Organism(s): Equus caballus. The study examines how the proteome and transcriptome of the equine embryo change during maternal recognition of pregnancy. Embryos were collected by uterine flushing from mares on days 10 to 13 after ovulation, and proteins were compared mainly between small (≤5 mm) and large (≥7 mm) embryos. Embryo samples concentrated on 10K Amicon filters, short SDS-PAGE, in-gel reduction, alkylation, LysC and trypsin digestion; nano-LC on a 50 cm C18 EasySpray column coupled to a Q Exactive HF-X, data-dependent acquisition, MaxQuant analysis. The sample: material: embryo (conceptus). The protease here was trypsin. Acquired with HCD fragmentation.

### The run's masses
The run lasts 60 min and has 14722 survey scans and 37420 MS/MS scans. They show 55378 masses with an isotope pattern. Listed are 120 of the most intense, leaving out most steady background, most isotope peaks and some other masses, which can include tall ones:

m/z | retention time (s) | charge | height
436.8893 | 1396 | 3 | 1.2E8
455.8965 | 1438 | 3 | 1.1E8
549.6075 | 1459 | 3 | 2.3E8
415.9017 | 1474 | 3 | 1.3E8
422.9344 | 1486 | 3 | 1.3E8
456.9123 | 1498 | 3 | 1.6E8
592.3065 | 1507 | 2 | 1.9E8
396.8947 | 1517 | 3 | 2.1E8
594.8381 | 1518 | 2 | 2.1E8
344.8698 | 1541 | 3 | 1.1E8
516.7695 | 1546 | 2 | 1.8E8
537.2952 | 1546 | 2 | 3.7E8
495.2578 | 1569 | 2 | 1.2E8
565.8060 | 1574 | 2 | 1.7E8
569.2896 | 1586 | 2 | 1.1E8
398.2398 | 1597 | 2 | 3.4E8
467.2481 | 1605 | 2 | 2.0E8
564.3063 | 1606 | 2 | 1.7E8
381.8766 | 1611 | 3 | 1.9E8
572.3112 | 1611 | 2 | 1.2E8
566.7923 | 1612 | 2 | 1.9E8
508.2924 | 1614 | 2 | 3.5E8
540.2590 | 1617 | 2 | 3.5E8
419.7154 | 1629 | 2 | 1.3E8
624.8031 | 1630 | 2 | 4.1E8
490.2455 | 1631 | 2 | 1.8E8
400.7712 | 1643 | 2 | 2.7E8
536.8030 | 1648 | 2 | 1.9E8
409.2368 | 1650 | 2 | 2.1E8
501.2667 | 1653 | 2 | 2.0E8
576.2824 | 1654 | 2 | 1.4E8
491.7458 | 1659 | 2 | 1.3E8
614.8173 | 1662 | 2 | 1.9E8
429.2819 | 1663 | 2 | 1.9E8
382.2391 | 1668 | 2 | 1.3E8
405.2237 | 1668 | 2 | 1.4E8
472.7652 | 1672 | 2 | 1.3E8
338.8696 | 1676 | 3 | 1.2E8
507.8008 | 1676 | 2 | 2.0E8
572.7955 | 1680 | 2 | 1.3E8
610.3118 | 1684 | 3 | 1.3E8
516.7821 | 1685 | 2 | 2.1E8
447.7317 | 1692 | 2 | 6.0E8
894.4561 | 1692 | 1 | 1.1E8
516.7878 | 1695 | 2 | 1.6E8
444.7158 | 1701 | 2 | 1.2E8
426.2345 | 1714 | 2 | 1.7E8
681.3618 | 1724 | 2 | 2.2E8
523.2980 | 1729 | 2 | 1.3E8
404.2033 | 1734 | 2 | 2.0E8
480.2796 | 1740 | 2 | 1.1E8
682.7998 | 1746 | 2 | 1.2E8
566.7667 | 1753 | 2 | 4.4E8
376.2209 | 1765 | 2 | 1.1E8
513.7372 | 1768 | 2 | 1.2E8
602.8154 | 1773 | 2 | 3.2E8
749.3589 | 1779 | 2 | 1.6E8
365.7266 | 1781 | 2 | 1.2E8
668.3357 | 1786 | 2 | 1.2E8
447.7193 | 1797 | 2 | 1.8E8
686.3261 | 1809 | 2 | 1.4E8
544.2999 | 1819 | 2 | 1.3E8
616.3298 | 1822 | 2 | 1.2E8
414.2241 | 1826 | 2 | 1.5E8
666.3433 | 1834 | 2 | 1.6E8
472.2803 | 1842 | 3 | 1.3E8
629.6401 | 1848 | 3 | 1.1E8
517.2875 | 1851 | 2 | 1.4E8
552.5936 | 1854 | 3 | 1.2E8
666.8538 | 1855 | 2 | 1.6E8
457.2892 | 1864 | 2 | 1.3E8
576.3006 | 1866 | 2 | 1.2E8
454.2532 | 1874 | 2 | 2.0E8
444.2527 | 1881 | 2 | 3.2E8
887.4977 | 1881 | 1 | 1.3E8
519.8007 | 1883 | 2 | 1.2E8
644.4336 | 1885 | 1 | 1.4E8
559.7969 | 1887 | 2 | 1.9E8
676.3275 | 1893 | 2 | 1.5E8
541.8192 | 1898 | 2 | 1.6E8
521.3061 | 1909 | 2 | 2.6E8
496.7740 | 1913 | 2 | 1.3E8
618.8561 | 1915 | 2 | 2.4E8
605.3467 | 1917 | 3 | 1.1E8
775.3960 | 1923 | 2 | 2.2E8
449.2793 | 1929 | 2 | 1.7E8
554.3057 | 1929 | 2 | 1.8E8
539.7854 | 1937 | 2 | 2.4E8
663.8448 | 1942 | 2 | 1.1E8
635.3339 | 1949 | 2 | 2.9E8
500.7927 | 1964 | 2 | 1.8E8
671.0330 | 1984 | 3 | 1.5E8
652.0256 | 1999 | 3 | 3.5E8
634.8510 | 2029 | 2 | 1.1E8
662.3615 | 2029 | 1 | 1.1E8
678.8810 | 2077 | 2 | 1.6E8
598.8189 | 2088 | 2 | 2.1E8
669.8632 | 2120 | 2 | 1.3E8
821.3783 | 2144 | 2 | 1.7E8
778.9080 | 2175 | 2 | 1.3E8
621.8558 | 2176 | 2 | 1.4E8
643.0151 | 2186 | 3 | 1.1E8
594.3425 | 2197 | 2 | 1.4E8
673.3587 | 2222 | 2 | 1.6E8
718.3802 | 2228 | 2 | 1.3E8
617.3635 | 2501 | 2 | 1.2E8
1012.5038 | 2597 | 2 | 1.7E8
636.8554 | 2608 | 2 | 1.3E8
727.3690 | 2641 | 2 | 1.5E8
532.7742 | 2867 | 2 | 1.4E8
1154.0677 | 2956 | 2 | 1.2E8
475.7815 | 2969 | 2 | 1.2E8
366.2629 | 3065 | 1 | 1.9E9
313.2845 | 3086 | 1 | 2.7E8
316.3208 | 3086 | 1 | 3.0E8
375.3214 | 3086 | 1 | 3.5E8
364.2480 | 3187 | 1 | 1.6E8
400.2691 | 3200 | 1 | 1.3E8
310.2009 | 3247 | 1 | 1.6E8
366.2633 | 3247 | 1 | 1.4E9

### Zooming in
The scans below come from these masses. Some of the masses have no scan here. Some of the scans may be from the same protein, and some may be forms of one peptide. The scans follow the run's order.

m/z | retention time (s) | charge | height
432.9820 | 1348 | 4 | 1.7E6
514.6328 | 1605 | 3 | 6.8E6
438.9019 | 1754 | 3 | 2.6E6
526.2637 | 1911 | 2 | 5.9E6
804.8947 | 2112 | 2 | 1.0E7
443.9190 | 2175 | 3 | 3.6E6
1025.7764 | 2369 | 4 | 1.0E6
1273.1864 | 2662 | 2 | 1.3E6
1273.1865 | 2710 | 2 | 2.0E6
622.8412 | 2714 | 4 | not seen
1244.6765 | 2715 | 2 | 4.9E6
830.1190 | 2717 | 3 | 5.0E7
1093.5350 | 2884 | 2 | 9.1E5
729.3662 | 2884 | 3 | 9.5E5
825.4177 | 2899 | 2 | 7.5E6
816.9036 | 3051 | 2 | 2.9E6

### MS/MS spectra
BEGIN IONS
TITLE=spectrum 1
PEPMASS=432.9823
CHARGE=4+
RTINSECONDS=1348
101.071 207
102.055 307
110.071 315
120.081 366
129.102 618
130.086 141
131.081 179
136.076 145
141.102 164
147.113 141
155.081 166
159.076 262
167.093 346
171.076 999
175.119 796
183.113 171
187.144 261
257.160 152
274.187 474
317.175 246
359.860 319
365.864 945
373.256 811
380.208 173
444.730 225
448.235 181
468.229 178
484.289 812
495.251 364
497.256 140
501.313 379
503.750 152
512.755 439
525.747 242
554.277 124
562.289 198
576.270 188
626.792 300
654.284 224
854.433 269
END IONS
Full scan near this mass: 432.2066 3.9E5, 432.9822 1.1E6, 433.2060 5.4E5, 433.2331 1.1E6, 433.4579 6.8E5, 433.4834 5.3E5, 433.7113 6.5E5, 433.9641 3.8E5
Top hit: unassigned

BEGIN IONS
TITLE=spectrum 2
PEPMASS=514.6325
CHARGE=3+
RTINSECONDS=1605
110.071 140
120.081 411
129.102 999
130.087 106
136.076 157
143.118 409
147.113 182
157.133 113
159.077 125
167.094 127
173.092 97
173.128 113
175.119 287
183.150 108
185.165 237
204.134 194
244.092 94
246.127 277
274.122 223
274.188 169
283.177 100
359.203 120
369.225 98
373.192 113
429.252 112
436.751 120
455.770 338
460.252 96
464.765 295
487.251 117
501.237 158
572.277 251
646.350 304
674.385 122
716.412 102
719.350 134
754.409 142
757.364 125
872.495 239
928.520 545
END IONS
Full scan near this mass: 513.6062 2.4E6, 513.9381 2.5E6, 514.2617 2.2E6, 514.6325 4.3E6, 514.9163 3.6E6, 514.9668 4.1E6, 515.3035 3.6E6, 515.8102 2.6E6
Top hit: KVIC[+57.0215]IPK[+57.0215]SVTPSR (possible, 40%)
From: Aldo-keto reductase family 1 member A1 (AKR1A1, K9K2L1), if the peptide is right
Fragment ions:
- 175.119: y1
- 359.203: y3
- 460.252: y4
- 646.350: y6
- 928.520: y8
- 464.765: y8^2
- 373.192: VIC[+57.0215] internal

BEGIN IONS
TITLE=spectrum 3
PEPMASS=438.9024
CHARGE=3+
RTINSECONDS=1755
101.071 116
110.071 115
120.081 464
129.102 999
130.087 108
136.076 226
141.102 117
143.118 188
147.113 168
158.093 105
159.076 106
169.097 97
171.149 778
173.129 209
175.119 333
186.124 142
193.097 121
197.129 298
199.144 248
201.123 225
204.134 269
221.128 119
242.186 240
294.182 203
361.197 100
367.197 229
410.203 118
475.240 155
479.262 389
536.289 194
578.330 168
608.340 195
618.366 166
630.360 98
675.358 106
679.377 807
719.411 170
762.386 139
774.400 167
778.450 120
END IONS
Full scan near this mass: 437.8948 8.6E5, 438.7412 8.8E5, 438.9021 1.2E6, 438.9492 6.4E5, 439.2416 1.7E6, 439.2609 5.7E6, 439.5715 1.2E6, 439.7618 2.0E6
Top hit: QLDALNK[+57.0215]NWR (possible, 40%)
From: Aldo-keto reductase family 1 member A1 (AKR1A1, K9K2L1), if the peptide is right
Fragment ions:
- 175.119: y1
- 361.197: y2
- 475.240: y3
- 774.400: y5
- 158.093: y1-17
- 410.203: b4-18
- 101.071: a1

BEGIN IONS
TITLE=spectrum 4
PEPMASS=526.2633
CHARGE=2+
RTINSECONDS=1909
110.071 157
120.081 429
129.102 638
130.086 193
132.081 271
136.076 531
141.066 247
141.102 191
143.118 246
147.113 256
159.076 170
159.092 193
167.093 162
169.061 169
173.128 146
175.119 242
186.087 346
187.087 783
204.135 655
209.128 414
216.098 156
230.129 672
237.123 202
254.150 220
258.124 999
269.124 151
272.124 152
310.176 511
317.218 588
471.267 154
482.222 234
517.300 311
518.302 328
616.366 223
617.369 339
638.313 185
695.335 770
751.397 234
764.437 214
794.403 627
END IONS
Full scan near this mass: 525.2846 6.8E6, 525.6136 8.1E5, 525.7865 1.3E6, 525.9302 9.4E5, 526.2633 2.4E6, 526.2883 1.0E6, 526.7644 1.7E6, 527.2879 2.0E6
Top hit: AWVGGVGDYK (confident, 99%)
From: Branched-chain-amino-acid aminotransferase (BCAT2, A0A9L0R403)
Fragment ions:
- 147.113: y1
- 310.176: y2
- 482.222: y4
- 638.313: y6
- 695.335: y7
- 794.403: y8
- 258.124: b2
- 129.102: y1-18
- 130.086: y1-17
- 230.129: a2
- 272.124: VGD internal
- 136.076: imm(Y)
- 159.092: imm(W)

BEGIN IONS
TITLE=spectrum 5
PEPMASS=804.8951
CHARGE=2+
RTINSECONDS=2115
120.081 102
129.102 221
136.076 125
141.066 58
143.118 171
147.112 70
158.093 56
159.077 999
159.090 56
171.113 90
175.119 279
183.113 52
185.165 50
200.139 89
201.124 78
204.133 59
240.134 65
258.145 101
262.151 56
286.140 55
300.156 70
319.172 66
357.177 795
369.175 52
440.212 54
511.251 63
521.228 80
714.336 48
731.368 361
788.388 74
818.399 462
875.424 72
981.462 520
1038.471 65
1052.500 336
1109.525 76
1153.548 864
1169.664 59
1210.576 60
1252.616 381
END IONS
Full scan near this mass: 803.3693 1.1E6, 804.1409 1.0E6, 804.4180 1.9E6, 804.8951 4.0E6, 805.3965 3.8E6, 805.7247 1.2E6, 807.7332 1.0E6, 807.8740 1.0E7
Top hit: GLE[+57.0215]VTAYSPLGSSDR (likely, 65%); alternatively [+57.0215]-GLEVTAYSPLGSSDR (unlikely, 10%)
Positional isomers that this scan does not fully resolve.
From: Aldo-keto reductase family 1 member A1 (AKR1A1, K9K2L1), if the peptide is right
Fragment ions for the first candidate:
- 175.119: y1
- 521.228: y5
- 731.368: y7
- 818.399: y8
- 981.462: y9
- 1052.500: y10
- 1153.548: y11
- 1252.616: y12
- 171.113: b2
- 357.177: b3
- 158.093: y1-17
- 714.336: y7-17
- 143.118: a2
- 183.113: VT-18 internal
- 201.124: VT internal
- 240.134: LGS-18 internal
- 258.145: LGS internal
- 286.140: E[+57.0215]V internal
- 300.156: LE[+57.0215] internal
- 136.076: imm(Y)

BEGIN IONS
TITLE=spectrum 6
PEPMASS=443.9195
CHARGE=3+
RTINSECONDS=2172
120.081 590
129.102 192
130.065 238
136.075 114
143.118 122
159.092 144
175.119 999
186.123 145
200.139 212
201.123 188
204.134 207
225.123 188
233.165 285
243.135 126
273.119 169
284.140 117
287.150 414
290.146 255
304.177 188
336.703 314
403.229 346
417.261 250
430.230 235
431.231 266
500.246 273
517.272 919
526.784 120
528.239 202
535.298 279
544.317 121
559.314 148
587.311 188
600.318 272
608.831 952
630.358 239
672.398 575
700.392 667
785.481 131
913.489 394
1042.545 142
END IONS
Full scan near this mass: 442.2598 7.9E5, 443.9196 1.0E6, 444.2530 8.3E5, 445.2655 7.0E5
Top hit: LFRPWLNIDR (confident, 99%)
From: Branched-chain-amino-acid aminotransferase (BCAT2, A0A9L0R403)
Fragment ions:
- 175.119: y1
- 290.146: y2
- 403.229: y3
- 517.272: y4
- 630.358: y5
- 913.489: y7
- 535.298: y8^2
- 608.831: y9^2
- 417.261: b3
- 700.392: b5
- 273.119: y2-17
- 500.246: y4-17
- 526.784: y8-17^2
- 600.318: y9-17^2
- 233.165: a2
- 672.398: a5
- 284.140: PW internal
- 304.177: FR internal
- 587.311: FRPW internal
- 120.081: imm(F)
- 159.092: imm(W)

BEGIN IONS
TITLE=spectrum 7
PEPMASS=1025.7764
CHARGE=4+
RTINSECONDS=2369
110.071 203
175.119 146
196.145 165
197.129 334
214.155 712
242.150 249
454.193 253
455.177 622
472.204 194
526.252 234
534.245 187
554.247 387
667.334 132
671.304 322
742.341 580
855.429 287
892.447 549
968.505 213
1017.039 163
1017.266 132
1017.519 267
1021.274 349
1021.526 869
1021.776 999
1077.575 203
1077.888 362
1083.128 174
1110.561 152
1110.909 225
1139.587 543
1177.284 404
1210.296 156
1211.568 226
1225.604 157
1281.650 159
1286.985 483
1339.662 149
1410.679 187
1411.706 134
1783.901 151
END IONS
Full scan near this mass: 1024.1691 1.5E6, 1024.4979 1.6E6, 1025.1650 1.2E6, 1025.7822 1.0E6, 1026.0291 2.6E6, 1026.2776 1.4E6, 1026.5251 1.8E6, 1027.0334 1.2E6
Top hit: QIDDVLSVASVRPAVLQVEC[+57.0215]HPYLAQNELIAHC[+57.0215]QAR (probable, 90%)
From: Aldo-keto reductase family 1 member A1 (AKR1A1, K9K2L1)
Fragment ions:
- 175.119: y1
- 534.245: y4
- 671.304: y5
- 742.341: y6
- 855.429: y7
- 968.505: y8
- 1339.662: y11
- 1410.679: y12
- 1783.901: y15
- 892.447: y15^2
- 1110.561: y29^3
- 1139.587: y30^3
- 1177.284: y31^3
- 1210.296: y32^3
- 1286.985: y34^3
- 242.150: b2
- 472.204: b4
- 454.193: b4-18
- 455.177: b4-17
- 554.247: b5-17
- 667.334: b6-17
- 214.155: a2
- 1021.274: precursor-18^4
- 1021.526: precursor-17^4
- 110.071: imm(H)
- 1021.776: precursor-17^4 M+1

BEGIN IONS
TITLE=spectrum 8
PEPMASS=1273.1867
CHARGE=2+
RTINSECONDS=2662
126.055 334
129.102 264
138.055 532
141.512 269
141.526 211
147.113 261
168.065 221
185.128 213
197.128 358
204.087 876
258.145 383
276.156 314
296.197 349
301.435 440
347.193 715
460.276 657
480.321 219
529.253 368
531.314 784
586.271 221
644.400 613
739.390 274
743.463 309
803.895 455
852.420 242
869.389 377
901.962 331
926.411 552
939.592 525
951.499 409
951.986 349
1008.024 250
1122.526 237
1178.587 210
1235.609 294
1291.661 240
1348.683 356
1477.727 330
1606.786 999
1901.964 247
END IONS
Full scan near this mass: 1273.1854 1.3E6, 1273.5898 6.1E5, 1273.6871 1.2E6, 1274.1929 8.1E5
Top hit: AWRDPNE[+57.0215]PVLLEEPVVLALAEK (possible, 40%); alternatively AWRD[+57.0215]PNEPVLLEEPVVLALAEK (unlikely, 25%)
Positional isomers that this scan does not fully resolve.
From: Aldo-keto reductase family 1 member A1 (AKR1A1, K9K2L1), if the peptide is right
Fragment ions for the first candidate:
- 147.113: y1
- 276.156: y2
- 347.193: y3
- 460.276: y4
- 531.314: y5
- 644.400: y6
- 743.463: y7
- 939.592: y9
- 529.253: b4
- 926.411: b7
- 1122.526: b9
- 1235.609: b10
- 1348.683: b11
- 1477.727: b12
- 739.390: b12^2
- 1606.786: b13
- 803.895: b13^2
- 852.420: b14^2
- 901.962: b15^2
- 1901.964: b16
- 951.499: b16^2
- 1008.024: b17^2
- 129.102: y1-18
- 258.145: y2-18
- 185.128: LA internal
- 197.128: PV internal
- 296.197: PVV internal
- 480.321: PVVLA internal

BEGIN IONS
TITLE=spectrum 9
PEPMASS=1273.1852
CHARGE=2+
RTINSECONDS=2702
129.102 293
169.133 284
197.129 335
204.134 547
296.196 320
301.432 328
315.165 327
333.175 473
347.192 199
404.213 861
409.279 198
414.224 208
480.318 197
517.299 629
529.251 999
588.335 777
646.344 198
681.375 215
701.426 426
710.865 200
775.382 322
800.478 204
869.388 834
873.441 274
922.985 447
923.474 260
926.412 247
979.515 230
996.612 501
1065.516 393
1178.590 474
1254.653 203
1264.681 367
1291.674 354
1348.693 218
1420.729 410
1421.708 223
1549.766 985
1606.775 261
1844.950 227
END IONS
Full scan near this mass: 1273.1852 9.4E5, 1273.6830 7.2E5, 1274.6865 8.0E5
Top hit: AWRDPNEPVLLEEPVVLALAE[+57.0215]K (likely, 65%); alternatively AWRDPNEPVLLEEPVVLALAEK[+57.0215] (unlikely, 10%)
Positional isomers that this scan does not fully resolve.
From: Aldo-keto reductase family 1 member A1 (AKR1A1, K9K2L1), if the peptide is right
Fragment ions for the first candidate:
- 333.175: y2
- 404.213: y3
- 517.299: y4
- 588.335: y5
- 701.426: y6
- 800.478: y7
- 996.612: y9
- 414.224: b3
- 529.251: b4
- 869.388: b7
- 1065.516: b9
- 1178.590: b10
- 1291.674: b11
- 646.344: b11^2
- 1420.729: b12
- 710.865: b12^2
- 1549.766: b13
- 775.382: b13^2
- 873.441: b15^2
- 1844.950: b16
- 922.985: b16^2
- 979.515: b17^2
- 129.102: y1-18
- 315.165: y2-18
- 1264.681: precursor-17^2
- 169.133: PV-28 internal
- 197.129: PV internal
- 296.196: PVV internal
- 409.279: PVVL internal
- 480.318: PVVLA internal

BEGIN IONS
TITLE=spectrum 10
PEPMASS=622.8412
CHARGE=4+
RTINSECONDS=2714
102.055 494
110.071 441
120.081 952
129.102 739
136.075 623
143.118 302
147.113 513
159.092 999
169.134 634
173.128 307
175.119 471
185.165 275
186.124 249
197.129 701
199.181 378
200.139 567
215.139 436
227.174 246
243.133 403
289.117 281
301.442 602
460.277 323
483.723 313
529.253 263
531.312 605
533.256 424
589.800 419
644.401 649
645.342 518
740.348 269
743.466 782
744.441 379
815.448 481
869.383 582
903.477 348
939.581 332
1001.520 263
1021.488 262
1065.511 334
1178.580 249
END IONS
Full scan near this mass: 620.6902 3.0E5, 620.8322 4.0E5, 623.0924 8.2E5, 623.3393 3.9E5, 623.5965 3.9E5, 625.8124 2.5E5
Top hit: AWRDPNEPVLLEEPVVLALAEK (confident, 99%)
From: Aldo-keto reductase family 1 member A1 (AKR1A1, K9K2L1)
Fragment ions:
- 147.113: y1
- 460.277: y4
- 531.312: y5
- 644.401: y6
- 743.466: y7
- 939.581: y9
- 529.253: b4
- 740.348: b6
- 869.383: b7
- 483.723: b8^2
- 1065.511: b9
- 533.256: b9^2
- 1178.580: b10
- 589.800: b10^2
- 129.102: y1-18
- 102.055: imm(E)
- 159.092: imm(W)

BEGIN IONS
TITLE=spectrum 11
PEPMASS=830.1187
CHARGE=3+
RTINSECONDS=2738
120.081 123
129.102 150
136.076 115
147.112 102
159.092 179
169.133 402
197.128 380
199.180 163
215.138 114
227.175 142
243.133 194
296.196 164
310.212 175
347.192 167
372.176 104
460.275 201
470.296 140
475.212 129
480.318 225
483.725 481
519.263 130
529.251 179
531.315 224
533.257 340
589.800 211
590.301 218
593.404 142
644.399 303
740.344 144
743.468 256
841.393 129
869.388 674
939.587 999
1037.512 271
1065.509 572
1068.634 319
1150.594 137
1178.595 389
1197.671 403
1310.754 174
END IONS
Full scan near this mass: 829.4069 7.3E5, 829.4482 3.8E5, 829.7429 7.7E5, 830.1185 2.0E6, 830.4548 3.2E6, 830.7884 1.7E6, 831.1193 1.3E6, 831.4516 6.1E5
Same neutral mass as scan 10, at another charge and at about the same time. Shared peaks include scan 10's b10, b10^2, y1, y4, y5, y6, y7 and y9.
Top hit: AWRDPNEPVLLEEPVVLALAEK (confident, 99%)
From: Aldo-keto reductase family 1 member A1 (AKR1A1, K9K2L1)
Fragment ions:
- 147.112: y1
- 347.192: y3
- 460.275: y4
- 531.315: y5
- 644.399: y6
- 743.468: y7
- 939.587: y9
- 470.296: y9^2
- 1068.634: y10
- 1197.671: y11
- 1310.754: y12
- 529.251: b4
- 740.344: b6
- 869.388: b7
- 483.725: b8^2
- 1065.509: b9
- 533.257: b9^2
- 1178.595: b10
- 589.800: b10^2
- 129.102: y1-18
- 475.212: b8-17^2
- 841.393: a7
- 1037.512: a9
- 1150.594: a10
- 169.133: PV-28 internal
- 197.128: PV internal
- 199.180: LL-28 internal
- 215.138: LE-28 internal
- 227.175: LL internal
- 243.133: LE internal
- 296.196: PVV internal
- 310.212: PVL internal
- 372.176: LEE internal
- 480.318: PVVLA internal
- 593.404: PVVLAL internal
- 159.092: imm(W)
- 590.301: b10^2 M+1

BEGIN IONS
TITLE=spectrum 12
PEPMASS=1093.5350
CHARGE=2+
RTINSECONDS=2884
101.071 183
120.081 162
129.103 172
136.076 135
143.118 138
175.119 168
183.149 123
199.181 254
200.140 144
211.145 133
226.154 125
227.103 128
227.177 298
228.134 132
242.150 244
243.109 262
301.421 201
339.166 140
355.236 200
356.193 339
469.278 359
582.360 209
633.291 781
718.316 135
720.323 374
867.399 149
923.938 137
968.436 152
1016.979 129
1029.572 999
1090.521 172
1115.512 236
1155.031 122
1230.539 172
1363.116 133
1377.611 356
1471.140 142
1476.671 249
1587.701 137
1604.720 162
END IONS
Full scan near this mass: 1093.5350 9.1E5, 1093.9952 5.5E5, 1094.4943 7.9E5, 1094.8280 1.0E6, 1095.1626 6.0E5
Top hit: ILQNIQVFDFTFSPEEMK (probable, 90%)
From: Aldo-keto reductase family 1 member A1 (AKR1A1, K9K2L1)
Fragment ions:
- 633.291: y5
- 720.323: y6
- 867.399: y7
- 968.436: y8
- 1115.512: y9
- 1230.539: y10
- 1377.611: y11
- 1476.671: y12
- 1604.720: y13
- 227.177: b2
- 355.236: b3
- 469.278: b4
- 582.360: b5
- 129.103: y1-18
- 1587.701: y13-17
- 199.181: a2
- 200.140: NI-28 internal
- 227.103: PE internal
- 228.134: NI internal
- 242.150: LQ internal
- 243.109: QN internal
- 356.193: LQN internal
- 101.071: imm(Q)
- 120.081: imm(F)

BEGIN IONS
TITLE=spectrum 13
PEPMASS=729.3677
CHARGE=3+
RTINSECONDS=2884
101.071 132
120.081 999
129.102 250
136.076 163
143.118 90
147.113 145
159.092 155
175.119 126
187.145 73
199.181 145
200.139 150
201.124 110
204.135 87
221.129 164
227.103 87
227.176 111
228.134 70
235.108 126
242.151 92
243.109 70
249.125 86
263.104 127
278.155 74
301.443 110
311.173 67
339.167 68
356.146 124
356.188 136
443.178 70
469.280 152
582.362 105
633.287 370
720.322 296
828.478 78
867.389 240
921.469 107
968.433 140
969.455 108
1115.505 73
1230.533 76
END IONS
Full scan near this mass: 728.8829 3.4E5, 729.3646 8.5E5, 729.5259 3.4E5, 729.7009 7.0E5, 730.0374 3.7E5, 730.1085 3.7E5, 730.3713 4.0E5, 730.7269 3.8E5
Same neutral mass as scan 12, in a different charge state and at about the same time. Recurring here: scan 12's b4, b5, y5, y6, y7, y8, y9 and y10.
Top hit: ILQNIQVFDFTFSPEEMK (confident, 99%)
From: Aldo-keto reductase family 1 member A1 (AKR1A1, K9K2L1)
Fragment ions:
- 147.113: y1
- 278.155: y2
- 633.287: y5
- 720.322: y6
- 867.389: y7
- 968.433: y8
- 1115.505: y9
- 1230.533: y10
- 227.176: b2
- 469.280: b4
- 582.362: b5
- 129.102: y1-18
- 199.181: a2
- 200.139: NI-28 internal
- 221.129: FT-28 internal
- 227.103: PE internal
- 228.134: NI internal
- 235.108: FS internal
- 242.151: LQ internal
- 243.109: QN internal
- 249.125: FT internal
- 263.104: FD internal
- 356.146: PEE internal
- 443.178: SPEE internal
- 101.071: imm(Q)
- 120.081: imm(F)

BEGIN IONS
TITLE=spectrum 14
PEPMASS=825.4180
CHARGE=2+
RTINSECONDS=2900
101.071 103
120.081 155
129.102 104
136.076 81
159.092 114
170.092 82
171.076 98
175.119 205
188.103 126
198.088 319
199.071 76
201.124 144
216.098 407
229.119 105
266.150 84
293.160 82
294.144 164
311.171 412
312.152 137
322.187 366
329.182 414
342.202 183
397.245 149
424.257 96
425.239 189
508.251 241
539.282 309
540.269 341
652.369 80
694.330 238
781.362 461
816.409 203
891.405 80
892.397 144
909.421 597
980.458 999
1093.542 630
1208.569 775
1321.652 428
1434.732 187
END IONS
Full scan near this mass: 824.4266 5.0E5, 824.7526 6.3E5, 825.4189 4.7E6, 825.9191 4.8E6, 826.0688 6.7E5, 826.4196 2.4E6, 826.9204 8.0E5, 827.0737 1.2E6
Top hit: QSLLDLAQSWGEFR (confident, 99%)
From: Branched-chain-amino-acid aminotransferase (BCAT2, A0A9L0R403)
Fragment ions:
- 175.119: y1
- 322.187: y2
- 508.251: y4
- 694.330: y5
- 781.362: y6
- 909.421: y7
- 980.458: y8
- 1093.542: y9
- 1208.569: y10
- 1321.652: y11
- 1434.732: y12
- 216.098: b2
- 329.182: b3
- 891.405: y7-18
- 892.397: y7-17
- 198.088: b2-18
- 199.071: b2-17
- 311.171: b3-18
- 312.152: b3-17
- 424.257: b4-18
- 425.239: b4-17
- 539.282: b5-18
- 540.269: b5-17
- 652.369: b6-18
- 101.071: a1
- 188.103: a2
- 816.409: precursor-18^2
- 201.124: SL internal
- 229.119: LD internal
- 342.202: LLD internal
- 120.081: imm(F)
- 159.092: imm(W)

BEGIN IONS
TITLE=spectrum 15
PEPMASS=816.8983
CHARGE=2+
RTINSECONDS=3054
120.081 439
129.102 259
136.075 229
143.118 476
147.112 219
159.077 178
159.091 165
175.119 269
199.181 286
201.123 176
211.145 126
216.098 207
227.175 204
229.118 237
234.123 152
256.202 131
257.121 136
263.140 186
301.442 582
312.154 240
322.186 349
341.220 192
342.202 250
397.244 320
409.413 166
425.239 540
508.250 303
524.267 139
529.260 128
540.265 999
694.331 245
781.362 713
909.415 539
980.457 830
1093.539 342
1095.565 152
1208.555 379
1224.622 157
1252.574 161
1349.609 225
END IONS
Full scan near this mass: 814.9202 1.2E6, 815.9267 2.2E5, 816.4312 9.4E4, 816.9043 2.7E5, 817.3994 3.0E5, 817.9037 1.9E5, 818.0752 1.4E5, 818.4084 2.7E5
Against scan 14, the neutral mass is about 17.04 Da lighter. The peaks in common include scan 14's y2, y4, y5, y6, y7, y8, y9 and y10.
Top hit: [-17.0265]-QSLLDLAQSWGEFR (probable, 90%)
From: Branched-chain-amino-acid aminotransferase (BCAT2, A0A9L0R403)
Fragment ions:
- 175.119: y1
- 322.186: y2
- 508.250: y4
- 694.331: y5
- 781.362: y6
- 909.415: y7
- 980.457: y8
- 1093.539: y9
- 1208.555: y10
- 312.154: b3
- 425.239: b4
- 540.265: b5
- 397.244: a4
- 199.181: LL-28 internal
- 201.123: SL internal
- 216.098: QS internal
- 227.175: LL internal
- 229.118: LD internal
- 342.202: LLD internal
- 120.081: imm(F)
- 159.091: imm(W)

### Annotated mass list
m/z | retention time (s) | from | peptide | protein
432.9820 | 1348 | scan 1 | not assigned | -
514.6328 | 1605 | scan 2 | KVIC[+57.0215]IPK[+57.0215]SVTPSR (only a guess) | AKR1A1, if the peptide is right
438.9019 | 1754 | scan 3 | QLDALNK[+57.0215]NWR (only a guess) | AKR1A1, if the peptide is right
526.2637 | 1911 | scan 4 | AWVGGVGDYK | BCAT2
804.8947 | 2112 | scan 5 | GLE[+57.0215]VTAYSPLGSSDR (uncertain) | AKR1A1, if the peptide is right
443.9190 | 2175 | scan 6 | LFRPWLNIDR | BCAT2
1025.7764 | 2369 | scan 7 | QIDDVLSVASVRPAVLQVEC[+57.0215]HPYLAQNELIAHC[+57.0215]QAR | AKR1A1
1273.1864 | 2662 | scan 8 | AWRDPNE[+57.0215]PVLLEEPVVLALAEK (only a guess) | AKR1A1, if the peptide is right
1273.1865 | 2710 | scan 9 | AWRDPNEPVLLEEPVVLALAE[+57.0215]K (uncertain) | AKR1A1, if the peptide is right
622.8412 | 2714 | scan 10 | AWRDPNEPVLLEEPVVLALAEK | AKR1A1
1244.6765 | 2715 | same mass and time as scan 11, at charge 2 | AWRDPNEPVLLEEPVVLALAEK | AKR1A1
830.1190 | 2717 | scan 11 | AWRDPNEPVLLEEPVVLALAEK | AKR1A1
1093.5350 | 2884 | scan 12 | ILQNIQVFDFTFSPEEMK | AKR1A1
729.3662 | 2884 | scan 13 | ILQNIQVFDFTFSPEEMK | AKR1A1
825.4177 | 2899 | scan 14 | QSLLDLAQSWGEFR | BCAT2
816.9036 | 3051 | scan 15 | [-17.0265]-QSLLDLAQSWGEFR | BCAT2

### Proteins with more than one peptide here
- Scans 4, 6, 14 and 15: 3 peptides of Branched-chain-amino-acid aminotransferase (BCAT2, A0A9L0R403). These scans cover residues 177-186, 280-289 and 387-400 of its 480 residues.
- Scans 7, 10, 11, 12 and 13: 3 peptides of Aldo-keto reductase family 1 member A1 (AKR1A1, K9K2L1). These scans cover residues 167-202, 218-239 and 269-286 of its 324 residues. Scans 2, 3, 5, 8 and 9 may belong here too.